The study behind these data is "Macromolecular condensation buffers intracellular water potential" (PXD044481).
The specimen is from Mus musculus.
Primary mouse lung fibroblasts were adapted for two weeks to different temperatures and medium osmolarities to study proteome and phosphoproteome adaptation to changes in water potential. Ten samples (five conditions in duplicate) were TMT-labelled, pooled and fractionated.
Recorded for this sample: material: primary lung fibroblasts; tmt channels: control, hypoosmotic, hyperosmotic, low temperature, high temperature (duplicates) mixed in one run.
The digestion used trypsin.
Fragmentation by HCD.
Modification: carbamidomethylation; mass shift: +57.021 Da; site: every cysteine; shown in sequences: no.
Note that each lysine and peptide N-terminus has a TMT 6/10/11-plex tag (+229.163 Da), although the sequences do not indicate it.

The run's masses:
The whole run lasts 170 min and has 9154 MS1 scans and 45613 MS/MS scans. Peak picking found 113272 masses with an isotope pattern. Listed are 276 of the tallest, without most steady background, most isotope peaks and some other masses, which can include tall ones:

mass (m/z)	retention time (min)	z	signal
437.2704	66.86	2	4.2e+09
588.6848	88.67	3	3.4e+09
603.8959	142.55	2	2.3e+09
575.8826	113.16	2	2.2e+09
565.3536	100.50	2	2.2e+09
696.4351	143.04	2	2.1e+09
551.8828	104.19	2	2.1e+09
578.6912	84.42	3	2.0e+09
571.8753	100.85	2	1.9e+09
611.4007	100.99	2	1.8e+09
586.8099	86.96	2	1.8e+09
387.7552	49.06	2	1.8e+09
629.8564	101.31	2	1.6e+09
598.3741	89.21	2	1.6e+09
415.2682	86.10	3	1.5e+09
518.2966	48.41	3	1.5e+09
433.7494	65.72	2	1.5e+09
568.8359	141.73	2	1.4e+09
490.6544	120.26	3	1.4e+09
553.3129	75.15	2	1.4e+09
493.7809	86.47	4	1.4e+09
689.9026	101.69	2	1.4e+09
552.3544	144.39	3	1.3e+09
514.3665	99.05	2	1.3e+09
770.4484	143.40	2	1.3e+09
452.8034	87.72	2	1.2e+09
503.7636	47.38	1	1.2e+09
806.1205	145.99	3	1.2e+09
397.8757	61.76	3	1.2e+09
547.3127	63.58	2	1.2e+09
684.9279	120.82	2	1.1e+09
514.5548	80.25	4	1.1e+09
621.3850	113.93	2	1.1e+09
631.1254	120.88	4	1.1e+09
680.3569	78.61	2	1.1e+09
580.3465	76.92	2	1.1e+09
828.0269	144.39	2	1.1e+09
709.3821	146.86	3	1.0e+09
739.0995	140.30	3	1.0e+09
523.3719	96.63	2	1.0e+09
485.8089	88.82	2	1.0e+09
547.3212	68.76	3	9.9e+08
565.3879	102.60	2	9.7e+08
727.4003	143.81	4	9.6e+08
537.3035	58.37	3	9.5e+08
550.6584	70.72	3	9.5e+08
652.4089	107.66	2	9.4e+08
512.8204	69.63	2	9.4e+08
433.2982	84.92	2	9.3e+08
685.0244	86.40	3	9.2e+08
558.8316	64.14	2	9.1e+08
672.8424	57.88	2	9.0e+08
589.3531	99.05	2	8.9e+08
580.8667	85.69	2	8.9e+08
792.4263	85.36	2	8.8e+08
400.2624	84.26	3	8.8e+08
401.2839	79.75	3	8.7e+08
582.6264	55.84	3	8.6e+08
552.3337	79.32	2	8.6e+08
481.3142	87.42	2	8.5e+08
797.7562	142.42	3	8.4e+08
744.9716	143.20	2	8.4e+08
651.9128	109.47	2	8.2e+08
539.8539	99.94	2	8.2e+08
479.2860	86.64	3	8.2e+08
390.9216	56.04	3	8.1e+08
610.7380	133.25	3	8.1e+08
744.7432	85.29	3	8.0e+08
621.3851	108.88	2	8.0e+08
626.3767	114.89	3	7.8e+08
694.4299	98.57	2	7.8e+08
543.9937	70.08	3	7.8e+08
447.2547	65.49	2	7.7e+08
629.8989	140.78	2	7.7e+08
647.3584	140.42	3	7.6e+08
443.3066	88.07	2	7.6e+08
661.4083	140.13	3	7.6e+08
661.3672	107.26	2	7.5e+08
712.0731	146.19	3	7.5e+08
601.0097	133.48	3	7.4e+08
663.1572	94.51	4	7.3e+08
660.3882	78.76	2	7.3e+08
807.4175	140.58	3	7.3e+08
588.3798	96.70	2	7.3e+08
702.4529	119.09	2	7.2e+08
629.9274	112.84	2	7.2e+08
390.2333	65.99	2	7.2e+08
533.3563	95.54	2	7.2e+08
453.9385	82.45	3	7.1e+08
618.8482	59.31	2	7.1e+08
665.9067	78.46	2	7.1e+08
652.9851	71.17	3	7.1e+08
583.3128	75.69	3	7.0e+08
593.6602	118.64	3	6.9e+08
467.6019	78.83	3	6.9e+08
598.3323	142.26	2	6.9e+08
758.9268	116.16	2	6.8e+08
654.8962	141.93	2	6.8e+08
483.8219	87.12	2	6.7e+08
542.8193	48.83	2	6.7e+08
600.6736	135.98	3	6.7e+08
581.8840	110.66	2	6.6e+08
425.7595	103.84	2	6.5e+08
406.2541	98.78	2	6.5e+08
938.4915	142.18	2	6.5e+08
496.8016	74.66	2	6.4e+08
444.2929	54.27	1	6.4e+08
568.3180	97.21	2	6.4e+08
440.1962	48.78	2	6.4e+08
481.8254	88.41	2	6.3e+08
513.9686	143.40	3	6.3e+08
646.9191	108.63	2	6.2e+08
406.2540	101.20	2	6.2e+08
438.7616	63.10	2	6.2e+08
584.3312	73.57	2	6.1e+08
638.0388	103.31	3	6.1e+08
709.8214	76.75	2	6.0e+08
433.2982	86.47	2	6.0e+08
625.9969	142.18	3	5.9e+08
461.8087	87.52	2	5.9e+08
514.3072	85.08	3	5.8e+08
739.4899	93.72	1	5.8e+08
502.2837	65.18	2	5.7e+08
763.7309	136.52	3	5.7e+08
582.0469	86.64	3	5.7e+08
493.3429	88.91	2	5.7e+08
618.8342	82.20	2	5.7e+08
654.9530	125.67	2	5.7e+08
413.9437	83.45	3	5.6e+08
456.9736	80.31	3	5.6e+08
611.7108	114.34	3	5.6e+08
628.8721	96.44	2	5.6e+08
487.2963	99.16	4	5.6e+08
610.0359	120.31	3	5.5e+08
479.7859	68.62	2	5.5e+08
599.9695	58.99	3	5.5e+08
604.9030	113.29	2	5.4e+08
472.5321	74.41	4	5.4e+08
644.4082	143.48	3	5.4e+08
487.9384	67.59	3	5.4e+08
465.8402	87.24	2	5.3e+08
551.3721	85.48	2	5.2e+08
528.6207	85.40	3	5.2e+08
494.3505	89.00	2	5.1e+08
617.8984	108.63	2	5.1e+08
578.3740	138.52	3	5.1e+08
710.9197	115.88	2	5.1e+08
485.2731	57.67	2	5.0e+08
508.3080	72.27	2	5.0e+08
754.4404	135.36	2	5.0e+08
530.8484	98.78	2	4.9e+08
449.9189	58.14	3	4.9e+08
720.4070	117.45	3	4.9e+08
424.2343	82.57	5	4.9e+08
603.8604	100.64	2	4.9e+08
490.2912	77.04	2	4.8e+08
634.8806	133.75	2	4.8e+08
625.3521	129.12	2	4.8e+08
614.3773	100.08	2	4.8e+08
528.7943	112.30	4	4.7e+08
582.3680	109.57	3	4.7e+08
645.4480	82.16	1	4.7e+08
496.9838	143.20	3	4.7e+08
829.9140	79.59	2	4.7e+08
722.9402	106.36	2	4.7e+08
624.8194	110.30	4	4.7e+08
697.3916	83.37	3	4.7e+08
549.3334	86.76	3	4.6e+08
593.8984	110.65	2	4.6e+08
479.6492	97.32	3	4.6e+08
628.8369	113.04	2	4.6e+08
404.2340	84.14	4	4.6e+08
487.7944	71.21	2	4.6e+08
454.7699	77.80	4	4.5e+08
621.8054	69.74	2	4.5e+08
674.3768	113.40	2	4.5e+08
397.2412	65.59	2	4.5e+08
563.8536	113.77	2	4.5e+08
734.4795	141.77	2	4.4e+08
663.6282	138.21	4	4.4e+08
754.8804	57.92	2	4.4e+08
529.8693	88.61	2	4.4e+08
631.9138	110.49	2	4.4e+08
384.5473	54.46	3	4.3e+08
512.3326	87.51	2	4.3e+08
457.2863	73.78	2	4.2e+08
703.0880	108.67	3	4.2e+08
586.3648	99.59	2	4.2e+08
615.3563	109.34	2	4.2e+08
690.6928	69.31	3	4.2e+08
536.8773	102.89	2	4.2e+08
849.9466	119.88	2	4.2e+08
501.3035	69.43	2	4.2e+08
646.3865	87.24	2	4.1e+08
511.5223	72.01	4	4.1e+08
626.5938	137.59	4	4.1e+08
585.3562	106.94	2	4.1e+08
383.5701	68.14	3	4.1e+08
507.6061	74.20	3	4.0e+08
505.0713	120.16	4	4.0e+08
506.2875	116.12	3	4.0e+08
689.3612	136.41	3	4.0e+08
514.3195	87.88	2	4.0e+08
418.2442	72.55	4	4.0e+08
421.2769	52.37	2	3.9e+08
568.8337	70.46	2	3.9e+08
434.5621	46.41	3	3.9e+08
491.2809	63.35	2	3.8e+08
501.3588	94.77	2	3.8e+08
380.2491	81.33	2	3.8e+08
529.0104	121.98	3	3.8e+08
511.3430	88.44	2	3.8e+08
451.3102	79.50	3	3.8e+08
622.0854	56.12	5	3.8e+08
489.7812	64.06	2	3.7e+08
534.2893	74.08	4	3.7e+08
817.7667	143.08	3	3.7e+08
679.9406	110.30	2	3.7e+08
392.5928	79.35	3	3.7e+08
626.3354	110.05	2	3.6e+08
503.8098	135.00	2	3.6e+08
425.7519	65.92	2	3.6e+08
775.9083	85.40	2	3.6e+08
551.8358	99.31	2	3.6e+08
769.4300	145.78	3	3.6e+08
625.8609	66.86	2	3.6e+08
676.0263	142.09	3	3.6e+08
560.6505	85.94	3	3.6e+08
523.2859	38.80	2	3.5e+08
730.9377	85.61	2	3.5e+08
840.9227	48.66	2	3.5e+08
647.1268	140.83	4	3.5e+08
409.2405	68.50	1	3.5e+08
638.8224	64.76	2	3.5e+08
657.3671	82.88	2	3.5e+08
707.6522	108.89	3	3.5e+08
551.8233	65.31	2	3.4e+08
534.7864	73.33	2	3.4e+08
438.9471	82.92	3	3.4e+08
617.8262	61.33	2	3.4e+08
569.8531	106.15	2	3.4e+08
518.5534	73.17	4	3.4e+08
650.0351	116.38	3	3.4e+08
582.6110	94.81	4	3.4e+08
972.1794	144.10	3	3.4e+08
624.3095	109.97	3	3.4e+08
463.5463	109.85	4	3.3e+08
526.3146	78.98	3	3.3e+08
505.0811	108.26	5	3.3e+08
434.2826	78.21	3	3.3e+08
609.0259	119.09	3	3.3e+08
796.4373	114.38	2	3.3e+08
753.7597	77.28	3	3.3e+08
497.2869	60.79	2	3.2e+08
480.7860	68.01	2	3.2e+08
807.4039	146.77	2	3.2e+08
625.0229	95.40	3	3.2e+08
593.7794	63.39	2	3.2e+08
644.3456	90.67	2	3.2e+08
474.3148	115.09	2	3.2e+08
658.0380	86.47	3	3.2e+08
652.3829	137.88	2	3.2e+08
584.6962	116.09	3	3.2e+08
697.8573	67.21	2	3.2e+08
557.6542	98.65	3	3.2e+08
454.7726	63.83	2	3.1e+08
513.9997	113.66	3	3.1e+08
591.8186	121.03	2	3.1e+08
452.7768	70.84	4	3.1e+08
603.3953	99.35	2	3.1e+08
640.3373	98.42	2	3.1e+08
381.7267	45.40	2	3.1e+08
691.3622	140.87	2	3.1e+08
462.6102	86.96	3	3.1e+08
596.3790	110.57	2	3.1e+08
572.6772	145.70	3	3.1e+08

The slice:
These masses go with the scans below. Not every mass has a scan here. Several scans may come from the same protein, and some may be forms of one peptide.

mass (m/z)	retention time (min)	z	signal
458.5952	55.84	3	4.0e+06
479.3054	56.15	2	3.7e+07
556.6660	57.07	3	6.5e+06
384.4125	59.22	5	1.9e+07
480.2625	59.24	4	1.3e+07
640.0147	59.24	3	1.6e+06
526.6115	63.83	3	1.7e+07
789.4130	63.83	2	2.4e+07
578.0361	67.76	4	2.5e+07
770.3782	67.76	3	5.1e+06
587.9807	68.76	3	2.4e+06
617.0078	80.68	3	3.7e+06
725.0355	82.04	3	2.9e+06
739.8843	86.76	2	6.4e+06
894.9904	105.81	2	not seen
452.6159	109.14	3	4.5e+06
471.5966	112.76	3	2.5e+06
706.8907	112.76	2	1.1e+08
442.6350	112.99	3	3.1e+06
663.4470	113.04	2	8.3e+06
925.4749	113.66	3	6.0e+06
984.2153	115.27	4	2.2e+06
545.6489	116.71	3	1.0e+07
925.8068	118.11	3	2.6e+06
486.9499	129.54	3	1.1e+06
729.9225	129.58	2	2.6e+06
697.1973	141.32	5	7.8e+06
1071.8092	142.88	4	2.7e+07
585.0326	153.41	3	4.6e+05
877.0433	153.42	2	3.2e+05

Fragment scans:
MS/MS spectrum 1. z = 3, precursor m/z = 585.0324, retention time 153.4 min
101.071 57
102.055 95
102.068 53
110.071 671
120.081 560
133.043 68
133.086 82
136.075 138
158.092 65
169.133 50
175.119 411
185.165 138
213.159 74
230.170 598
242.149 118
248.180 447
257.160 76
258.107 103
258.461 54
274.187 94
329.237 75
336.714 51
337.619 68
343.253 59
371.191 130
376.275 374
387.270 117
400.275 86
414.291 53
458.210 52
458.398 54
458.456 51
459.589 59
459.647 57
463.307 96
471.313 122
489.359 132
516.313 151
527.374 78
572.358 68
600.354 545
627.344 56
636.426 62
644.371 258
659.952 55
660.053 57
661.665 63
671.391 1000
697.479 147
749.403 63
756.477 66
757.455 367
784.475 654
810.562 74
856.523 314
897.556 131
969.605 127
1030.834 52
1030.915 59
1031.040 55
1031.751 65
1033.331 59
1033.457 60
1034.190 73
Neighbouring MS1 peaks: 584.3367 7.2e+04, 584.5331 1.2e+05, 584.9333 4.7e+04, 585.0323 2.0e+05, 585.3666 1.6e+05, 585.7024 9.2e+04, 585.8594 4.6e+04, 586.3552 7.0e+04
Fragment annotation: 175.119 y1; 274.187 y2; 387.270 y3; 516.313 y4; 644.371 y5; 757.455 y6; 856.523 y7; 969.605 y8; 329.237 b1; 400.275 b2; 471.313 b3; 600.354 b4; 671.391 b5; 784.475 b6; 897.556 b7; 158.092 y1-NH3; 257.160 y2-NH3; 627.344 y5-NH3; 572.358 a4; 756.477 a6; 185.165 int LV-CO; 213.159 int LV; 242.149 int LQ; 258.107 int QE; 371.191 int LQE; 101.071 Imm-Q; 102.055 Imm-E; 230.170 tag ion
Proposed sequence: VAAEALLVLQELVR (0.99)

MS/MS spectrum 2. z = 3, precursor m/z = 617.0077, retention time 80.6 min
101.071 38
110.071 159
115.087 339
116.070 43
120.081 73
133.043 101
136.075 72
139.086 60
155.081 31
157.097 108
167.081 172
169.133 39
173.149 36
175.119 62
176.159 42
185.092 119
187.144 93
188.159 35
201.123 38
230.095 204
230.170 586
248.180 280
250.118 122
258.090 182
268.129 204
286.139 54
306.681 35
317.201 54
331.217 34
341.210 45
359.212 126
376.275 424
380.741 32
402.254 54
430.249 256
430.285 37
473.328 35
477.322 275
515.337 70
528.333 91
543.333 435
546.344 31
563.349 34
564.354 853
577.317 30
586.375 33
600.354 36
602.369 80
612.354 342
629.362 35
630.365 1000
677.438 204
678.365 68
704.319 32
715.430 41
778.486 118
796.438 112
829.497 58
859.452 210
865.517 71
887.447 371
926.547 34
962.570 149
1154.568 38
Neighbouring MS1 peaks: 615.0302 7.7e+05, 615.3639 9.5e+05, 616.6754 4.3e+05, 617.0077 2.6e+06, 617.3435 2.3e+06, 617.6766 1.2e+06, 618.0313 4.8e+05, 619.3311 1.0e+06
Fragment annotation: 376.275 y1; 477.322 y2; 564.354 y3; 677.438 y4; 778.486 y5; 865.517 y6; 962.570 y7; 359.212 b1; 430.249 b2; 543.333 b3; 630.365 b4; 887.447 b6; 546.344 y3-H2O; 380.741 y5-H2O++; 612.354 b4-H2O; 1154.568 b9-H2O; 331.217 a1; 402.254 a2; 515.337 a3; 602.369 a4; 859.452 a6; 157.097 int SP-CO; 167.081 int SP-H2O; 185.092 int SP; 201.123 int LS; 230.095 int PC-CO; 258.090 int PC; 268.129 int PST-H2O; 286.139 int PST; 133.043 Imm-C(cam); 230.170 tag ion
Proposed sequence: EALSPCPSTISTK (0.99)

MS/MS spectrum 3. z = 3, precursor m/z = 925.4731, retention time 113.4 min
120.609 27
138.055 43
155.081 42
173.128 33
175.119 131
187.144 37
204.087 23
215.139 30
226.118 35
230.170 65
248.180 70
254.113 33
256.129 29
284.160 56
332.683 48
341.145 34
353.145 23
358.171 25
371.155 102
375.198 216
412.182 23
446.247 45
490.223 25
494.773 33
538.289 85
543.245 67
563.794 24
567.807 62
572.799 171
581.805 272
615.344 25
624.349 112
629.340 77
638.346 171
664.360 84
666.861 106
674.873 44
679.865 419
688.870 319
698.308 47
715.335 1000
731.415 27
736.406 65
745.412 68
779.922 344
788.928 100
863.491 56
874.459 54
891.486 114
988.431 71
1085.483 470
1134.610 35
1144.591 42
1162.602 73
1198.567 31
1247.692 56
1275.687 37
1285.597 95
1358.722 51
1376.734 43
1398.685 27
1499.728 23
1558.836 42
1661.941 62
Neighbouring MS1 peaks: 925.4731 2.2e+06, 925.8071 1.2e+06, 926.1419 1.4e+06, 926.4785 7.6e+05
Fragment annotation: 175.119 y1; 375.198 y3; 490.223 y4; 715.335 y6; 358.171 y6++; 988.431 y9; 1085.483 y10; 543.245 y10++; 1198.567 y11; 1285.597 y12; 1398.685 y13; 1499.728 y14; 664.360 b3; 332.683 b3++; 891.486 b6; 446.247 b6++; 494.773 b7++; 538.289 b8++; 1162.602 b9; 581.805 b9++; 1275.687 b10; 638.346 b10++; 1376.734 b11; 688.870 b11++; 745.412 b12++; 788.928 b13++; 698.308 y6-NH3; 874.459 b6-NH3; 1144.591 b9-H2O; 572.799 b9-H2O++; 629.340 b10-H2O++; 1358.722 b11-H2O; 679.865 b11-H2O++; 736.406 b12-H2O++; 1558.836 b13-H2O; 779.922 b13-H2O++; 863.491 a6; 1134.610 a9; 1247.692 a10; 155.081 int PG; 187.144 int IT-CO; 215.139 int IT; 226.118 int PQ; 256.129 int APS; 341.145 int DPQ; 371.155 int PGTD; 412.182 int PQDA; 230.170 tag ion
Proposed sequence: RYDVGAPSSITISLPGTDPQDAER (0.99)

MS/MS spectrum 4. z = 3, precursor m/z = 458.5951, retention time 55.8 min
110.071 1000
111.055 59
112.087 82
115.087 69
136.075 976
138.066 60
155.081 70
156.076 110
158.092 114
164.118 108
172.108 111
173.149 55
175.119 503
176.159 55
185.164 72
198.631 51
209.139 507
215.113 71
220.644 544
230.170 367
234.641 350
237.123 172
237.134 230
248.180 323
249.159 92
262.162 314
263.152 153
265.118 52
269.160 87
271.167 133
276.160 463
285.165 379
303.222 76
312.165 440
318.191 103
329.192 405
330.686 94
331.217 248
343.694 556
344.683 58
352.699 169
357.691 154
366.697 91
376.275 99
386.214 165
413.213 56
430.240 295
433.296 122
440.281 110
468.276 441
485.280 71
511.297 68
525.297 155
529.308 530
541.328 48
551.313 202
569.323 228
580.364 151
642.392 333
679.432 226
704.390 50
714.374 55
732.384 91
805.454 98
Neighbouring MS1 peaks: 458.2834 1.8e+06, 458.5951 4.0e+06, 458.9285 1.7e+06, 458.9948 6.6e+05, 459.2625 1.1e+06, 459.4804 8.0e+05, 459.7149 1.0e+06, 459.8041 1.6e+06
Fragment annotation: 175.119 y1; 329.192 y3; 430.240 y4; 529.308 y5; 642.392 y6; 805.454 y7; 331.217 b1; 468.276 b2; 234.641 b2++; 569.323 b3; 285.165 b3++; 732.384 b4; 366.697 b4++; 158.092 y1-NH3; 215.113 y2-NH3; 312.165 y3-NH3; 413.213 y4-NH3; 511.297 y5-H2O; 551.313 b3-H2O; 276.160 b3-H2O++; 714.374 b4-H2O; 357.691 b4-H2O++; 303.222 a1; 440.281 a2; 541.328 a3; 704.390 a4; 155.081 int PG; 237.123 int TY-CO; 265.118 int TY; 110.071 Imm-H; 112.087 Imm-R-NH3; 136.075 Imm-Y; 230.170 tag ion
Proposed sequence: THTYIVTPGR (0.99)

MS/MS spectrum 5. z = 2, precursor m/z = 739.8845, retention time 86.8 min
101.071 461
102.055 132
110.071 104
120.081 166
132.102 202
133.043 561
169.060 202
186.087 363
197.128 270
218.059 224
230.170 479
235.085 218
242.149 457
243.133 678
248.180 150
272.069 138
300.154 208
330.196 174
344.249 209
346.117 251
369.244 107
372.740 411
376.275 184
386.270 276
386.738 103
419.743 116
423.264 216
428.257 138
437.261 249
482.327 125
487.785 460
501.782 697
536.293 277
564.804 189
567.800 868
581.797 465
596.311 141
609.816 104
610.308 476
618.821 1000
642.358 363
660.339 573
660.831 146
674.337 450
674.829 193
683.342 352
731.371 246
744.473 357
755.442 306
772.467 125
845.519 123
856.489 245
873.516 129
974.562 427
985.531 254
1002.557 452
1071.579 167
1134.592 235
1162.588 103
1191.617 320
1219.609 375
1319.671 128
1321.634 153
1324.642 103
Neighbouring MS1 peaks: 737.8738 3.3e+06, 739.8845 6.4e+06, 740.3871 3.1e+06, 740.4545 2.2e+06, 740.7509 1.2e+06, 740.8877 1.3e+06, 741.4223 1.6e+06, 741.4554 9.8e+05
Fragment annotation: 132.102 y1; 386.270 b1; 772.467 b4; 873.516 b5; 437.261 b5++; 1002.557 b6; 501.782 b6++; 1162.588 b7; 581.797 b7++; 1219.609 b8; 610.308 b8++; 674.337 b9++; 242.149 y2-H2O; 243.133 y2-NH3; 300.154 y3-NH3; 482.327 b2-NH3; 642.358 b3-NH3; 755.442 b4-NH3; 856.489 b5-NH3; 428.257 b5-H2O++; 985.531 b6-NH3; 744.473 a4; 845.519 a5; 974.562 a6; 1134.592 a7; 1191.617 a8; 731.371 precursor-NH3++; 346.117 int CGQ; 101.071 Imm-Q; 102.055 Imm-E; 133.043 Imm-C(cam); 230.170 tag ion
Proposed sequence: RICITECGQL (0.99)

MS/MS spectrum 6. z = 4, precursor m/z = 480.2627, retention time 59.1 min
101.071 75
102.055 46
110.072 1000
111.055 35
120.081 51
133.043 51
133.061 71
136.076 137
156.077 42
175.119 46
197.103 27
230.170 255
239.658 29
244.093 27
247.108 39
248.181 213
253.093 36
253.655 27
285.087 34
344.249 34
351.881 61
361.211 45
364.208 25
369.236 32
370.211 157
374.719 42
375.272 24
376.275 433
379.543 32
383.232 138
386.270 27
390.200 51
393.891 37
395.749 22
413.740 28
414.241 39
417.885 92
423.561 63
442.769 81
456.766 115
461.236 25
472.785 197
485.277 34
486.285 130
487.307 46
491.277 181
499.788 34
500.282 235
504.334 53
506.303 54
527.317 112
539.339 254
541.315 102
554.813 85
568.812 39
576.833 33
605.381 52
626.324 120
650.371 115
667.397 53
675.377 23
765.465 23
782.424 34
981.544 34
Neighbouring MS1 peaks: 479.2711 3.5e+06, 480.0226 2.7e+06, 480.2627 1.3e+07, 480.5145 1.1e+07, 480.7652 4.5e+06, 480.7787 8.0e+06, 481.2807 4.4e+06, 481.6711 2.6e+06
Fragment annotation: 376.275 y1; 539.339 y2; 667.397 y3; 782.424 y4; 386.270 b1; 383.232 b4++; 456.766 b5++; 500.282 b6++; 568.812 b7++; 379.543 b7+++; 626.324 b8++; 417.885 b8+++; 650.371 y3-NH3; 506.303 b2-NH3; 253.655 b2-NH3++; 374.719 b4-NH3++; 981.544 b6-H2O; 491.277 b6-H2O++; 244.093 int DQ; 253.093 int HD; 390.200 int LEF; 101.071 Imm-Q; 102.055 Imm-E; 110.072 Imm-H; 120.081 Imm-F; 136.076 Imm-Y; 230.170 tag ion
Proposed sequence: RHLEFSHDQYK (0.99)

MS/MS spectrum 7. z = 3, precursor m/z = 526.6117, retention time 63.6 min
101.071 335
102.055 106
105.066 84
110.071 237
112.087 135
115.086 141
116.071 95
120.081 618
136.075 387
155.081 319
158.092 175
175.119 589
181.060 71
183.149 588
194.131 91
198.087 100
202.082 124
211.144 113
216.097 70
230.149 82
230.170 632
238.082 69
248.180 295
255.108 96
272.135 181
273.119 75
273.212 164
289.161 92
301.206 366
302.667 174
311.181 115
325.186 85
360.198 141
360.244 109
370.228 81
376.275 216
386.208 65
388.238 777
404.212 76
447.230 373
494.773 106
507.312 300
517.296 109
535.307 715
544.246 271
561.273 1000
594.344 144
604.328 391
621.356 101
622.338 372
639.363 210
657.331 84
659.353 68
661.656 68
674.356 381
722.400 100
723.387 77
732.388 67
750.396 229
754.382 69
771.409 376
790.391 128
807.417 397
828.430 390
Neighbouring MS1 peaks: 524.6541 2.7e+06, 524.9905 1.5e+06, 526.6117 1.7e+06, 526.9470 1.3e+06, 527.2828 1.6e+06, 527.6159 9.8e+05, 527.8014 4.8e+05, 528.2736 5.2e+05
Fragment annotation: 175.119 y1; 289.161 y2; 360.198 y3; 447.230 y4; 561.273 y5; 674.356 y6; 771.409 y7; 386.208 y7++; 828.430 y8; 301.206 b1; 388.238 b2; 535.307 b3; 622.338 b4; 750.396 b5; 807.417 b6; 158.092 y1-NH3; 272.135 y2-NH3; 544.246 y5-NH3; 657.331 y6-NH3; 754.382 y7-NH3; 370.228 b2-H2O; 517.296 b3-H2O; 604.328 b4-H2O; 732.388 b5-H2O; 790.391 b6-NH3; 273.212 a1; 360.244 a2; 507.312 a3; 594.344 a4; 722.400 a5; 155.081 int GP; 183.149 int PI-CO; 198.087 int SQ-H2O; 202.082 int NS; 211.144 int PI; 216.097 int SQ; 255.108 int SQG-H2O; 273.119 int SQG; 325.186 int PIN; 101.071 Imm-Q; 112.087 Imm-R-NH3; 120.081 Imm-F; 230.170 tag ion
Proposed sequence: ASFSQGPINSANR (0.99)

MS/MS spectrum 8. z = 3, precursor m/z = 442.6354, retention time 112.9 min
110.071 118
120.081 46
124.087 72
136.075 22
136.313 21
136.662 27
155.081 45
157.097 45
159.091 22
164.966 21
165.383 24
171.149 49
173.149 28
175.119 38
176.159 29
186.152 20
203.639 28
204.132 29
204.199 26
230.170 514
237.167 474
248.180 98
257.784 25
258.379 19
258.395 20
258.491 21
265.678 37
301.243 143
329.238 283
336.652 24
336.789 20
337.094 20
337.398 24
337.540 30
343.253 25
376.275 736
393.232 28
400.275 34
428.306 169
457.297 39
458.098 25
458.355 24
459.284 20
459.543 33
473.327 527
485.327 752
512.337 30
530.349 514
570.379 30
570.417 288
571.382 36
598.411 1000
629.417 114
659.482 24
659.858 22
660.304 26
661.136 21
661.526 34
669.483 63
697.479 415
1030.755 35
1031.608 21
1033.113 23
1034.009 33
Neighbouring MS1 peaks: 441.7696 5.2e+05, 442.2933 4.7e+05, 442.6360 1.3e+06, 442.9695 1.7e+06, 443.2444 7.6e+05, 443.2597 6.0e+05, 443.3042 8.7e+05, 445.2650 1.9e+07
Fragment annotation: 376.275 y1; 473.327 y2; 237.167 y2++; 530.349 y3; 265.678 y3++; 629.417 y4; 329.238 b1; 428.306 b2; 485.327 b3; 598.411 b4; 697.479 b5; 512.337 y3-H2O; 301.243 a1; 570.417 a4; 669.483 a5; 155.081 int GP; 157.097 int VG; 230.170 tag ion
Proposed sequence: VVGLVVGPK (0.99)

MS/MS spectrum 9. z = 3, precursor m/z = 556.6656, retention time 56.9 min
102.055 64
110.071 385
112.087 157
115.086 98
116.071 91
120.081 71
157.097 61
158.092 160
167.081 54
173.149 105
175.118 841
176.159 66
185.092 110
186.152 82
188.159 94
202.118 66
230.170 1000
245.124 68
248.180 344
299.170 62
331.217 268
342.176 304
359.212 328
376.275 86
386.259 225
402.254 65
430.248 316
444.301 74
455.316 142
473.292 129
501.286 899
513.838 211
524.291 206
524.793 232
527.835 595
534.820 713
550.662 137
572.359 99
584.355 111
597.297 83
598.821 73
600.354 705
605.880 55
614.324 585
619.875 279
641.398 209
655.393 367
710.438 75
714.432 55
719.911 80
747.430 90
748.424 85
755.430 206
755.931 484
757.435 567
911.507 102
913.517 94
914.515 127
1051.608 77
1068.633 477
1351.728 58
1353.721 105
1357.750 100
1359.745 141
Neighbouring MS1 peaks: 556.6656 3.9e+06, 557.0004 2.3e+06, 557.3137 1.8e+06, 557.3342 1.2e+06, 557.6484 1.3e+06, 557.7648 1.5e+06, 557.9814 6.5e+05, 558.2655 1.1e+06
Fragment annotation: 175.118 y1; 614.324 y6; 1068.633 y8; 534.820 y8++; 584.355 y9++; 359.212 b1; 430.248 b2; 501.286 b3; 600.354 b4; 527.835 b6++; 619.875 b8++; 655.393 b9++; 158.092 y1-NH3; 245.124 y2-NH3; 342.176 y3-NH3; 597.297 y6-NH3; 1051.608 y8-NH3; 331.217 a1; 402.254 a2; 473.292 a3; 572.359 a4; 550.662 precursor-H2O+++; 157.097 int PS-CO; 167.081 int PS-H2O; 185.092 int PS; 455.316 int PK; 710.438 int PKPSA; 102.055 Imm-E; 112.087 Imm-R-NH3; 230.170 tag ion
Proposed sequence: EAAVPKPSAPSR (0.99)

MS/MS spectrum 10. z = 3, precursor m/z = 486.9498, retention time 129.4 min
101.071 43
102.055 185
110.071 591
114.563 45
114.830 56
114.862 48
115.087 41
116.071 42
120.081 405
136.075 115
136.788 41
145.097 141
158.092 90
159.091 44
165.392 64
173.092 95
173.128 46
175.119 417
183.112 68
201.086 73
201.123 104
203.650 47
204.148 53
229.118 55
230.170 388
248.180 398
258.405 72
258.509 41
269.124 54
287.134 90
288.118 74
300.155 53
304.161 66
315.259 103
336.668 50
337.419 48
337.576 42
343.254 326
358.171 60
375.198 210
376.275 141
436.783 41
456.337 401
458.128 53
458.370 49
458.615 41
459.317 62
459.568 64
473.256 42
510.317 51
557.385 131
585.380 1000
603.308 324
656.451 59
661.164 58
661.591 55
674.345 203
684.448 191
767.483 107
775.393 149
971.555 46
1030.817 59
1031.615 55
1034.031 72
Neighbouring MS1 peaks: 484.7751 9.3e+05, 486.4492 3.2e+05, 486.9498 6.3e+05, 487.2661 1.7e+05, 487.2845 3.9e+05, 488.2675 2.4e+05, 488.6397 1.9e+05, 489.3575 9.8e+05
Fragment annotation: 175.119 y1; 304.161 y2; 375.198 y3; 603.308 y5; 674.345 y6; 775.393 y7; 343.254 b1; 456.337 b2; 585.380 b3; 684.448 b4; 971.555 b7; 158.092 y1-NH3; 287.134 y2-NH3; 358.171 y3-NH3; 767.483 b5-H2O; 315.259 a1; 557.385 a3; 656.451 a4; 145.097 int TA-CO; 173.092 int TA; 173.128 int VT-CO; 183.112 int VT-H2O; 201.086 int AE; 201.123 int VT; 229.118 int EV; 288.118 int TAD; 300.155 int ADL; 102.055 Imm-E; 230.170 tag ion
Proposed sequence: LLEVTADLAER (0.99)

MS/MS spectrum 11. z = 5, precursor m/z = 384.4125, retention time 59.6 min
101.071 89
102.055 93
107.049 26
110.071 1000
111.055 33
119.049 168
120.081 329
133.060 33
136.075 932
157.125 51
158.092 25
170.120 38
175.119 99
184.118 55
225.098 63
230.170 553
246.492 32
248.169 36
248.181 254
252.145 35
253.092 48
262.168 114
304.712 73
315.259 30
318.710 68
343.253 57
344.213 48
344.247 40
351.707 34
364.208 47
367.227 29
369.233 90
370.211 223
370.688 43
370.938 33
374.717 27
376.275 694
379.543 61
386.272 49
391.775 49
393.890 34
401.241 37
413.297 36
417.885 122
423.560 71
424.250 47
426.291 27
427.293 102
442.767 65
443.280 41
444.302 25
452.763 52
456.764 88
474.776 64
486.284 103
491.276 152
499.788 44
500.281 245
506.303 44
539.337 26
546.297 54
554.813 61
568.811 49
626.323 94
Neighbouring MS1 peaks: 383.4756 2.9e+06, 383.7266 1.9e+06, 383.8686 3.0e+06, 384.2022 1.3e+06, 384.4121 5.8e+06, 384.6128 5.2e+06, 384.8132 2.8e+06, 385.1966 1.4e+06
Same neutral mass as scan 6, in a different charge state. Recurring here: that scan's b5++, b6++, b7++, b7+++, b8++, b8+++, y1 and y2.
Fragment annotation: 376.275 y1; 539.337 y2; 386.272 b1; 262.168 b2++; 318.710 b3++; 456.764 b5++; 500.281 b6++; 568.811 b7++; 379.543 b7+++; 626.323 b8++; 417.885 b8+++; 506.303 b2-NH3; 374.717 b4-NH3++; 491.276 b6-H2O++; 225.098 int SH; 253.092 int HD; 101.071 Imm-Q; 102.055 Imm-E; 110.071 Imm-H; 120.081 Imm-F; 136.075 Imm-Y; 230.170 tag ion
Proposed sequence: RHLEFSHDQYK (0.99)

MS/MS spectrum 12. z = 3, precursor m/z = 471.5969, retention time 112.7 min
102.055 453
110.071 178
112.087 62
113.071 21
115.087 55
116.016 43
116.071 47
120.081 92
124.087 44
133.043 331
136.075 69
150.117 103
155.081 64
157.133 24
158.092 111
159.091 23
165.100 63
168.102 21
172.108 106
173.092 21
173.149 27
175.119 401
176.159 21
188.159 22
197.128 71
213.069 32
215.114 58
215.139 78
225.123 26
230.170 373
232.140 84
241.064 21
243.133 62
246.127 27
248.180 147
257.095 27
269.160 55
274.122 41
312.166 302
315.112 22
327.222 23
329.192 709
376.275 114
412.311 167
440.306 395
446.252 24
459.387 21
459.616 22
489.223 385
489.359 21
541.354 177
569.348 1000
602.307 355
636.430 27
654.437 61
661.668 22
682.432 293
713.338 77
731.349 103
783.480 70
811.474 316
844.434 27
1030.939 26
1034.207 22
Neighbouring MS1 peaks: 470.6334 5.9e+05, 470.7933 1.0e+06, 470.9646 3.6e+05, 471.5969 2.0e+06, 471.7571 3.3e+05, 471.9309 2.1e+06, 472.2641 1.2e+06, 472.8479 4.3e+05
Fragment annotation: 175.119 y1; 232.140 y2; 329.192 y3; 165.100 y3++; 489.223 y4; 602.307 y5; 731.349 y6; 844.434 y7; 327.222 b1; 440.306 b2; 569.348 b3; 682.432 b4; 811.474 b5; 158.092 y1-NH3; 215.114 y2-NH3; 312.166 y3-NH3; 713.338 y6-H2O; 412.311 a2; 541.354 a3; 654.437 a4; 783.480 a5; 155.081 int PG; 215.139 int LE-CO; 225.123 int LE-H2O; 243.133 int LE; 246.127 int LC-CO; 274.122 int LC; 315.112 int CPG; 102.055 Imm-E; 112.087 Imm-R-NH3; 133.043 Imm-C(cam); 230.170 tag ion
Proposed sequence: PLELELCPGR (0.99)

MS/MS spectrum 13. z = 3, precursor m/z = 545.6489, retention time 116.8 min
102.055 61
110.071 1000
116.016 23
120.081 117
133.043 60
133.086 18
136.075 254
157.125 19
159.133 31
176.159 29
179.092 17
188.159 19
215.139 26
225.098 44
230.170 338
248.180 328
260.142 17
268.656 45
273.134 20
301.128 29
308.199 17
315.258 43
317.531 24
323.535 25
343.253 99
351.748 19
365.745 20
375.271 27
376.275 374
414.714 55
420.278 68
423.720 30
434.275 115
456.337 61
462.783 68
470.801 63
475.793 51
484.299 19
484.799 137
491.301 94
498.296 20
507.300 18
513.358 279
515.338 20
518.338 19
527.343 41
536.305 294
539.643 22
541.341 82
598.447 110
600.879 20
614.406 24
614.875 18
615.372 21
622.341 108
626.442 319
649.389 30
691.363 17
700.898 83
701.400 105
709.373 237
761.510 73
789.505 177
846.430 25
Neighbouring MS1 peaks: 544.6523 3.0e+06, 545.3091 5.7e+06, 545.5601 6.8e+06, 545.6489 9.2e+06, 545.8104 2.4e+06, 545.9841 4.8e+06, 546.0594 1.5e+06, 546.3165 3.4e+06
Fragment annotation: 376.275 y1; 491.301 y2; 622.341 y3; 709.373 y4; 846.430 y5; 423.720 y5++; 343.253 b1; 456.337 b2; 513.358 b3; 626.442 b4; 789.505 b5; 507.300 b7++; 691.363 y4-H2O; 414.714 y5-H2O++; 498.296 b7-H2O++; 315.258 a1; 598.447 a4; 761.510 a5; 539.643 precursor-H2O+++; 225.098 int HS; 273.134 int YH-CO; 301.128 int YH; 110.071 Imm-H; 136.075 Imm-Y; 230.170 tag ion
Proposed sequence: LLGLYHSMDK (0.99)

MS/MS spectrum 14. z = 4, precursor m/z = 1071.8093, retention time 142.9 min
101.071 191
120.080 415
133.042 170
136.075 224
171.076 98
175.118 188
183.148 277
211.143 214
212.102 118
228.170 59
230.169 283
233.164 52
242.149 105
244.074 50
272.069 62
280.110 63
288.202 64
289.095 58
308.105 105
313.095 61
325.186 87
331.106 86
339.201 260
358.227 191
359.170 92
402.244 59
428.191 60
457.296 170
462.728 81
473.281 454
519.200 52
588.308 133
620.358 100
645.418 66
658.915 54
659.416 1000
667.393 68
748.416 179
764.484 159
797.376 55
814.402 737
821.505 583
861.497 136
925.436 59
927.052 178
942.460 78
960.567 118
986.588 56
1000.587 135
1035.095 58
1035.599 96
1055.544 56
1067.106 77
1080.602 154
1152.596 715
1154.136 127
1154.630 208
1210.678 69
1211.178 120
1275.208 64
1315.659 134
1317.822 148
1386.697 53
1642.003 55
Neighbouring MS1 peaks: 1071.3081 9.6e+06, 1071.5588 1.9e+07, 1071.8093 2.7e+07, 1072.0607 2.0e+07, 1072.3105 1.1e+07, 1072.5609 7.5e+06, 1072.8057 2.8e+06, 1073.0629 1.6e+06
Fragment annotation: 175.118 y1; 288.202 y2; 402.244 y3; 473.281 y4; 588.308 y5; 814.402 y7; 942.460 y8; 1055.544 y9; 1152.596 y10; 1315.659 y11; 1386.697 y12; 358.227 b1; 457.296 b2; 620.358 b3; 748.416 b4; 861.497 b5; 960.567 b6; 1317.822 b7; 659.416 b7++; 764.484 b9++; 1642.003 b10; 821.505 b10++; 927.052 b12++; 1000.587 b13++; 1080.602 b14++; 1154.136 b15++; 1210.678 b16++; 797.376 y7-NH3; 925.436 y8-NH3; 462.728 y8-H2O++; 183.148 int PL-CO; 211.143 int PL; 212.102 int NP; 242.149 int QI; 280.110 int FC-CO; 289.095 int QC; 308.105 int FC; 325.186 int PLN; 339.201 int PLQ; 359.170 int PNF; 519.200 int PNFC; 101.071 Imm-Q; 120.080 Imm-F; 133.042 Imm-C(cam); 136.075 Imm-Y; 230.169 tag ion; 1154.630 b15++ isotope; 1211.178 b16++ isotope
Proposed sequence: QVYQIVKPLNPNFCFLQCTSAYPLQPEDANLR as its M+2 isotope (0.95)

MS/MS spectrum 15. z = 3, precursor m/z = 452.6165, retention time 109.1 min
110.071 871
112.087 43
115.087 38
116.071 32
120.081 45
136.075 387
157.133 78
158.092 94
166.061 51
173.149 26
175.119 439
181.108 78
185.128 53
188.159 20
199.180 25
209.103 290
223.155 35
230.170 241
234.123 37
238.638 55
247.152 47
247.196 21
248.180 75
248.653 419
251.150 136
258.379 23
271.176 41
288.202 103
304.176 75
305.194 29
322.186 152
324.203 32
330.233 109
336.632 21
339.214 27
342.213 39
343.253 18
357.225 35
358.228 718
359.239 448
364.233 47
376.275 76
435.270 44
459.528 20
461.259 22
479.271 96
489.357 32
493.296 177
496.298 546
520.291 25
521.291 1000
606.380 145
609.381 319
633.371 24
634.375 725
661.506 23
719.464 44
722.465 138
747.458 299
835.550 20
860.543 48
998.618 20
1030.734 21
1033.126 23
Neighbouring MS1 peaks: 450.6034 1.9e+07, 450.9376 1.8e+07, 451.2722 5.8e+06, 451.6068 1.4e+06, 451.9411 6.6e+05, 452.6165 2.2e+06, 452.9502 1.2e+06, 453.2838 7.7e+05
Fragment annotation: 175.119 y1; 288.202 y2; 359.239 y3; 496.298 y4; 248.653 y4++; 609.381 y5; 305.194 y5++; 722.465 y6; 835.550 y7; 998.618 y8; 358.228 b1; 521.291 b2; 634.375 b3; 747.458 b4; 860.543 b5; 158.092 y1-NH3; 271.176 y2-NH3; 342.213 y3-NH3; 479.271 y4-NH3; 330.233 a1; 493.296 a2; 606.380 a3; 719.464 a4; 157.133 int AL-CO; 181.108 int HA-CO; 185.128 int AL; 209.103 int HA; 223.155 int LH-CO; 251.150 int LH; 322.186 int LHA; 364.233 int LLH; 435.270 int LLHA; 110.071 Imm-H; 112.087 Imm-R-NH3; 136.075 Imm-Y; 230.170 tag ion
Proposed sequence: QYLLLHALR (0.99)

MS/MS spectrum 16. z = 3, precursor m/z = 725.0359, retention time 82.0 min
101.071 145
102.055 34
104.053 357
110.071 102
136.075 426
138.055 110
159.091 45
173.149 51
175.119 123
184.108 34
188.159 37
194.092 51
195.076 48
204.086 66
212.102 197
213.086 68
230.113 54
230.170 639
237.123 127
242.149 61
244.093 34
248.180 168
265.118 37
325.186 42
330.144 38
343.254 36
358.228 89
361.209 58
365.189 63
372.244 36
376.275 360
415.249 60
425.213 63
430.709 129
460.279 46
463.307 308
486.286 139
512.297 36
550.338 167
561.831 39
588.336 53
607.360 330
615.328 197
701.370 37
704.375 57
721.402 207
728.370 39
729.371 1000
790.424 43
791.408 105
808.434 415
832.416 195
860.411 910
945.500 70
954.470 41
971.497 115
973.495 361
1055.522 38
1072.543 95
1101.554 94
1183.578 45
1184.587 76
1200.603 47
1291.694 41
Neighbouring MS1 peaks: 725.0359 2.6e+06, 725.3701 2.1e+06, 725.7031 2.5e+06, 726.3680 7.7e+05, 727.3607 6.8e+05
Fragment annotation: 376.275 y1; 463.307 y2; 550.338 y3; 607.360 y4; 721.402 y5; 361.209 y5++; 808.434 y6; 971.497 y7; 1072.543 y8; 1200.603 y9; 358.228 b1; 415.249 b2; 486.286 b3; 615.328 b4; 729.371 b5; 860.411 b6; 973.495 b7; 1101.554 b8; 704.375 y5-NH3; 790.424 y6-H2O; 791.408 y6-NH3; 954.470 y7-NH3; 1055.522 y8-NH3; 1183.578 y9-NH3; 1184.587 b9-H2O; 832.416 a6; 945.500 a7; 212.102 int QT-H2O; 230.113 int QT; 237.123 int TY-CO; 242.149 int IQ; 244.093 int EN; 265.118 int TY; 101.071 Imm-Q; 102.055 Imm-E; 104.053 Imm-M; 136.075 Imm-Y; 230.170 tag ion
Proposed sequence: QGAENMIQTYSNGSSK (0.99)

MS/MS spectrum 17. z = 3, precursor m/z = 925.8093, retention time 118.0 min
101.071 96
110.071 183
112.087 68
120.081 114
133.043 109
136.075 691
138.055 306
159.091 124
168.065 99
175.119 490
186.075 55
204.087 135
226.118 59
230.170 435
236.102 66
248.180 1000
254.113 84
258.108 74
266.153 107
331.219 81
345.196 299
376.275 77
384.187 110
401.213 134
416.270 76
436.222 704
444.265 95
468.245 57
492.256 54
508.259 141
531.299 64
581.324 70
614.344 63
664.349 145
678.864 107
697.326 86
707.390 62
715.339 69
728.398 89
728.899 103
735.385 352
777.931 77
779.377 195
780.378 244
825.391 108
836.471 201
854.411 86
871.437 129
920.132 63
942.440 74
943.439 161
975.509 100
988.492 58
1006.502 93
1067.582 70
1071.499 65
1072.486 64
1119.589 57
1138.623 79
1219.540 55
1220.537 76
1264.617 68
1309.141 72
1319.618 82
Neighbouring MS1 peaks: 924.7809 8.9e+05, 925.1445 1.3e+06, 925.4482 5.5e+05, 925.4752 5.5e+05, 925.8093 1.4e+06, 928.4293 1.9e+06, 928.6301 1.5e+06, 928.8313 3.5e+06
Fragment annotation: 175.119 y1; 331.219 y2; 531.299 y4; 266.153 y4++; 871.437 y7; 436.222 y7++; 508.259 b2; 664.349 b4; 735.385 b5; 1006.502 b8; 1119.589 b9; 854.411 y7-NH3; 988.492 b8-H2O; 707.390 a5; 226.118 int GAP; 697.326 int PQDAER; 101.071 Imm-Q; 112.087 Imm-R-NH3; 136.075 Imm-Y; 230.170 tag ion
Proposed sequence: YDVGAPSSITISLPGTDPQDAERR as its M+1 isotope (0.90)

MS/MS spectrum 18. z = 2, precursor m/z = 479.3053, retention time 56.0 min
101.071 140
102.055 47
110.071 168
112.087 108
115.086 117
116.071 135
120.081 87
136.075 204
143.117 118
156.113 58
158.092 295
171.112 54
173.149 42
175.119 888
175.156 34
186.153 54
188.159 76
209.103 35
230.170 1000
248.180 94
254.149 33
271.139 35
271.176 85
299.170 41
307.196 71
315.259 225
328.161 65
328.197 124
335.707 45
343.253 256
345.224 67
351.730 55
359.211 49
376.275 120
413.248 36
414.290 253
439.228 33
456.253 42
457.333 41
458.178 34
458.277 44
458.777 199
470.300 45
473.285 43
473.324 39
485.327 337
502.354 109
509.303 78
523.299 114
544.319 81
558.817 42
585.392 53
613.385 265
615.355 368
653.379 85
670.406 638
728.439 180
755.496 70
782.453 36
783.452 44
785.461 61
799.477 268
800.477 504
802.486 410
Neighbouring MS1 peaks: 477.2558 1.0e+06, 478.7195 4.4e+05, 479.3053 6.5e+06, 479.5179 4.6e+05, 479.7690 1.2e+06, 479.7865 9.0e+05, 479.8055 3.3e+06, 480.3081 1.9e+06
Fragment annotation: 175.119 y1; 345.224 y3; 473.285 y4; 544.319 y5; 615.355 y6; 343.253 b1; 414.290 b2; 485.327 b3; 613.385 b4; 670.406 b5; 158.092 y1-NH3; 271.176 y2-NH3; 328.197 y3-NH3; 456.253 y4-NH3; 653.379 b5-NH3; 315.259 a1; 457.333 a3; 585.392 a4; 470.300 precursor-H2O++; 143.117 int GI-CO; 171.112 int GI; 271.139 int AAQ; 299.170 int QGI; 328.161 int AAQG; 101.071 Imm-Q; 112.087 Imm-R-NH3; 230.170 tag ion
Proposed sequence: IAAQGIR (0.80) or LAAQGIR (0.20)

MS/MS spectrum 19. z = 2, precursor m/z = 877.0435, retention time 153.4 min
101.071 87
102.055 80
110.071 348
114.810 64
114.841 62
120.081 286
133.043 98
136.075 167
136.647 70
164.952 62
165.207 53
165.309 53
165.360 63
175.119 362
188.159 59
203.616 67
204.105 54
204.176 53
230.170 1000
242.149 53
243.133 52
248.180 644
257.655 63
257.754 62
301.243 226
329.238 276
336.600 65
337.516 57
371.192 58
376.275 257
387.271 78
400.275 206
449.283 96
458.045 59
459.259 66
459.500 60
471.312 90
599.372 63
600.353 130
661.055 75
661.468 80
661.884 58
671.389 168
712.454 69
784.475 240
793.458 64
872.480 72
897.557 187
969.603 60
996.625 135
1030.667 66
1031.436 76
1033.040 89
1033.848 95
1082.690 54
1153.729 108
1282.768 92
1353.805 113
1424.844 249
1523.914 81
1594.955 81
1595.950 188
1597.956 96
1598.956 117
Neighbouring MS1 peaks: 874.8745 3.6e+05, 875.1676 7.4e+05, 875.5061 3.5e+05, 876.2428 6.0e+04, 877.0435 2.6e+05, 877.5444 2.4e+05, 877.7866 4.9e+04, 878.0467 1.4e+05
The same neutral mass as scan 1, in a different charge state and at about the same time. Shared peaks include that scan's b3, b4, b5, b6, b7, y1, y3 and y8.
Fragment annotation: 175.119 y1; 387.271 y3; 969.603 y8; 1082.690 y9; 1153.729 y10; 1282.768 y11; 1353.805 y12; 1424.844 y13; 329.238 b1; 400.275 b2; 471.312 b3; 600.353 b4; 671.389 b5; 784.475 b6; 897.557 b7; 996.625 b8; 301.243 a1; 371.192 int LQE; 101.071 Imm-Q; 102.055 Imm-E; 230.170 tag ion
Proposed sequence: VAAEALLVLQELVR (0.99)

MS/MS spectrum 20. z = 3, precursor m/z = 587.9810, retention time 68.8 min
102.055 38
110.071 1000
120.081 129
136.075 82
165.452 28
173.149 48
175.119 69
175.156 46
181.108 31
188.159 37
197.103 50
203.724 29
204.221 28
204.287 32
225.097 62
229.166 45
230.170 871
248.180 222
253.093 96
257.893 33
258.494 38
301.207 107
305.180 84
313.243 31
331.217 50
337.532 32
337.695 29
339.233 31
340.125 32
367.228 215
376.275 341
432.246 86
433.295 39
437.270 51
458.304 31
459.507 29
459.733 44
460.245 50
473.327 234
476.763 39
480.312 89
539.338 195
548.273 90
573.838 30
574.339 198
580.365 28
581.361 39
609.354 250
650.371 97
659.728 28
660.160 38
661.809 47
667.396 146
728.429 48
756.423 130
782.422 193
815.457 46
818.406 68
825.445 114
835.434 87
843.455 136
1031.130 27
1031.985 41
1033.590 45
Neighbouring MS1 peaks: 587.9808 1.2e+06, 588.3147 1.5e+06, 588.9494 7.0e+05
Relative to scan 6, this peptide measures about 156.10 Da lighter. The peaks in common include scan 6's y1, y2, y3 and y4. Moved by the same mass, divided by the ion's charge: that scan's b4++ to 305.180 (b3++ here), b8++ to 548.273 (b7++ here).
Fragment annotation: 376.275 y1; 539.338 y2; 667.396 y3; 782.422 y4; 460.245 y5++; 367.228 b1; 480.312 b2; 609.354 b3; 305.180 b3++; 756.423 b4; 843.455 b5; 548.273 b7++; 650.371 y3-NH3; 825.445 b5-H2O; 339.233 a1; 581.361 a3; 728.429 a4; 815.457 a5; 197.103 int SH-CO; 225.097 int SH; 253.093 int HD; 340.125 int SHD; 102.055 Imm-E; 110.071 Imm-H; 120.081 Imm-F; 136.075 Imm-Y; 230.170 tag ion
Proposed sequence: HLEFSHDQYK (0.99)

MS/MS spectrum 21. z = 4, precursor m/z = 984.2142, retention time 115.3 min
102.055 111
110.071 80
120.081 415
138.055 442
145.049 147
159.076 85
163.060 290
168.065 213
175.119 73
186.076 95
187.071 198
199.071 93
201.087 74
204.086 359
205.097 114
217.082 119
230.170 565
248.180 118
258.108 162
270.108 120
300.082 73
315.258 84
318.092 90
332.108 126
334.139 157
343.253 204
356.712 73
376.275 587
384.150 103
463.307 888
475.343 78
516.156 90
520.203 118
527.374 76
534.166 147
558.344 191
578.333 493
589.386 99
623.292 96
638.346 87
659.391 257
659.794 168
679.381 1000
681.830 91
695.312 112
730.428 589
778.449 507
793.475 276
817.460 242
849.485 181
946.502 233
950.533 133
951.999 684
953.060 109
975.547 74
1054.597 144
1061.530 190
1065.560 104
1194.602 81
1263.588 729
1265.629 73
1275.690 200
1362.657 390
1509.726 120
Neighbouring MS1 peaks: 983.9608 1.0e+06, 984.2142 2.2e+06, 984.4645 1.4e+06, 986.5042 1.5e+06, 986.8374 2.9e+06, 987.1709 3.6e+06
Fragment annotation: no assignments
Proposed sequence: unidentified

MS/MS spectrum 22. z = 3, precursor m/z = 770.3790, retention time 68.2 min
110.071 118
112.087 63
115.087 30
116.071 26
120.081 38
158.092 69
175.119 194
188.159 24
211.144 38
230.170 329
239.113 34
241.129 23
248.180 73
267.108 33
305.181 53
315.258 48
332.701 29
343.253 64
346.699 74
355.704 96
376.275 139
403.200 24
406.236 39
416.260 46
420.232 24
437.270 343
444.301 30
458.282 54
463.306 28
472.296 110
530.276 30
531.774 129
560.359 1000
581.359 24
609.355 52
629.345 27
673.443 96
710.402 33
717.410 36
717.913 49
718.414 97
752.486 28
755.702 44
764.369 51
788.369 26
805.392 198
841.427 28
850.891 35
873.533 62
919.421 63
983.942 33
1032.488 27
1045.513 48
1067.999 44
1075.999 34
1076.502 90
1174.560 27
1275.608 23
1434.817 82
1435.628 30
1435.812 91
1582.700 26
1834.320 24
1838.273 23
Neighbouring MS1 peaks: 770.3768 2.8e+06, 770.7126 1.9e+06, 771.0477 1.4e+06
Fragment annotation: 175.119 y1; 805.392 y7; 403.200 y7++; 531.774 y9++; 850.891 y14++; 919.421 y15++; 983.942 y16++; 343.253 b1; 472.296 b2; 609.355 b3; 305.181 b3++; 710.402 b4; 355.704 b4++; 1032.488 b15++; 158.092 y1-NH3; 788.369 y7-NH3; 1045.513 y9-NH3; 1174.560 y10-NH3; 1275.608 y11-NH3; 1435.628 y12-NH3; 1582.700 y13-NH3; 346.699 b4-H2O++; 420.232 b5-H2O++; 315.258 a1; 444.301 a2; 581.359 a3; 764.369 precursor-H2O+++; 110.071 Imm-H; 112.087 Imm-R-NH3; 120.081 Imm-F; 230.170 tag ion
Proposed sequence: LEHTFCTETRPYNQGAR (0.99)

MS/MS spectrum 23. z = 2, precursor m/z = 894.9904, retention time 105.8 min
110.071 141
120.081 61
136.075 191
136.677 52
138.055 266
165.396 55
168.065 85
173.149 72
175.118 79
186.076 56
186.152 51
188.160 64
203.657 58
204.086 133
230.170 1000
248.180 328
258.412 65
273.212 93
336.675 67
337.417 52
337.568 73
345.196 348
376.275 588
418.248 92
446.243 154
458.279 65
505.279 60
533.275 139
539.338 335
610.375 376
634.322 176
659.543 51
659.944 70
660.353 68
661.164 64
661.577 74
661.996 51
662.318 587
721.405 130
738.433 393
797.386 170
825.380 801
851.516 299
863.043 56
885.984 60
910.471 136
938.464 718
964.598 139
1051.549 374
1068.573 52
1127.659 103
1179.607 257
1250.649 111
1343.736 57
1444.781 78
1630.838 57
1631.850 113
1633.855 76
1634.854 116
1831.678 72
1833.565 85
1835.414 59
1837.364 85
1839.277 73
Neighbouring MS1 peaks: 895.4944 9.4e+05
Fragment annotation: 376.275 y1; 539.338 y2; 610.375 y3; 738.433 y4; 851.516 y5; 964.598 y6; 1127.659 y7; 1343.736 y9; 1444.781 y10; 345.196 b1; 446.243 b2; 533.275 b3; 662.318 b4; 825.380 b5; 938.464 b6; 1051.549 b7; 1179.607 b8; 1250.649 b9; 721.405 y4-NH3; 418.248 a2; 505.279 a3; 634.322 a4; 797.386 a5; 910.471 a6; 885.984 precursor-H2O++; 136.075 Imm-Y; 230.170 tag ion
Proposed sequence: DTSEYIIQAYK (0.99)

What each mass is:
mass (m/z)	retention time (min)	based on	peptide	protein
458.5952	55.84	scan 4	THTYIVTPGR	Mex3d
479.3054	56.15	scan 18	IAAQGIR (I or L uncertain)	Mri1
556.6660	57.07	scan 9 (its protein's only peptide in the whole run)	EAAVPKPSAPSR	Nop2 (rests on one peptide)
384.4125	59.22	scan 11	RHLEFSHDQYK	Nans
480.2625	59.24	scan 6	RHLEFSHDQYK	Nans
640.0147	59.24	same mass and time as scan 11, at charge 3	RHLEFSHDQYK	Nans
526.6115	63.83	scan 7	ASFSQGPINSANR	Lypla1
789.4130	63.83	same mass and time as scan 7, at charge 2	ASFSQGPINSANR	Lypla1
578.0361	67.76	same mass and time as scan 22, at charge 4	LEHTFCTETRPYNQGAR	Mri1
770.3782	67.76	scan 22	LEHTFCTETRPYNQGAR	Mri1
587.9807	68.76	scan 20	HLEFSHDQYK	Nans
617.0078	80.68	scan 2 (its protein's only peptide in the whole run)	EALSPCPSTISTK	Camsap2 (rests on one peptide)
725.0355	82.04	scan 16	QGAENMIQTYSNGSSK	Pkn1
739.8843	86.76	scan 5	RICITECGQL	Ranbp2
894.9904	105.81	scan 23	DTSEYIIQAYK	Naa25
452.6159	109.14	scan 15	QYLLLHALR	Cand2
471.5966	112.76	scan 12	PLELELCPGR	Nans
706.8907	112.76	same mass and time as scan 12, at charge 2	PLELELCPGR	Nans
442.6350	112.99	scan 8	VVGLVVGPK	Mex3d (or a close relative)
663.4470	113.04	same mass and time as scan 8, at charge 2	VVGLVVGPK	Mex3d (or a close relative)
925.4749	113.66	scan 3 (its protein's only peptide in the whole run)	RYDVGAPSSITISLPGTDPQDAER	Tmem115 (rests on one peptide)
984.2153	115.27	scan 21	unassigned	-
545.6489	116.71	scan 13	LLGLYHSMDK	Naa25
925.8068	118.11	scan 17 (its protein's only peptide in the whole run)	YDVGAPSSITISLPGTDPQDAERR as its M+1 isotope	Tmem115 (rests on one peptide)
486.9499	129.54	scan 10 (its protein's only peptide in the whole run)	LLEVTADLAER	Smtn (rests on one peptide)
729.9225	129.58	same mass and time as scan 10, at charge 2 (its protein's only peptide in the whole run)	LLEVTADLAER	Smtn (rests on one peptide)
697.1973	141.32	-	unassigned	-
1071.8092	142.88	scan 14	QVYQIVKPLNPNFCFLQCTSAYPLQPEDANLR as its M+2 isotope	Nans
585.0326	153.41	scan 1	VAAEALLVLQELVR	Cand2
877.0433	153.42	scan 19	VAAEALLVLQELVR	Cand2

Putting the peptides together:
- Scans 1, 15 and 19: 2 peptides of Cullin-associated NEDD8-dissociated protein 2 (Cand2, Q6ZQ73). These scans cover residues 536-549 and 910-918 of its 1235 residues.
- Scans 3 and 17: 2 peptides of Transmembrane protein 115 (Tmem115, Q9WUH1). These scans cover residues 259-283 of its 350 residues.
- Scans 4 and 8: 2 peptides of RNA-binding protein MEX3D (Mex3d, Q3UE17). These scans cover residues 264-272 and 283-292 of its 643 residues. 1 of the peptides could also come from a close relative.
- Scans 6, 11, 12, 14 and 20: 4 peptides of N-acetylneuraminate-9-phosphate synthase (Nans, Q99J77). These scans cover residues 2-11, 86-96 and 167-198 of its 359 residues.
- Scans 13 and 23: 2 peptides of N-alpha-acetyltransferase 25, NatB auxiliary subunit (Naa25, Q8BWZ3). These scans cover residues 423-432 and 576-586 of its 972 residues.
- Scans 18 and 22: 2 peptides of Methylthioribose-1-phosphate isomerase (Mri1, Q9CQT1). These scans cover residues 194-210 and 313-319 of its 369 residues.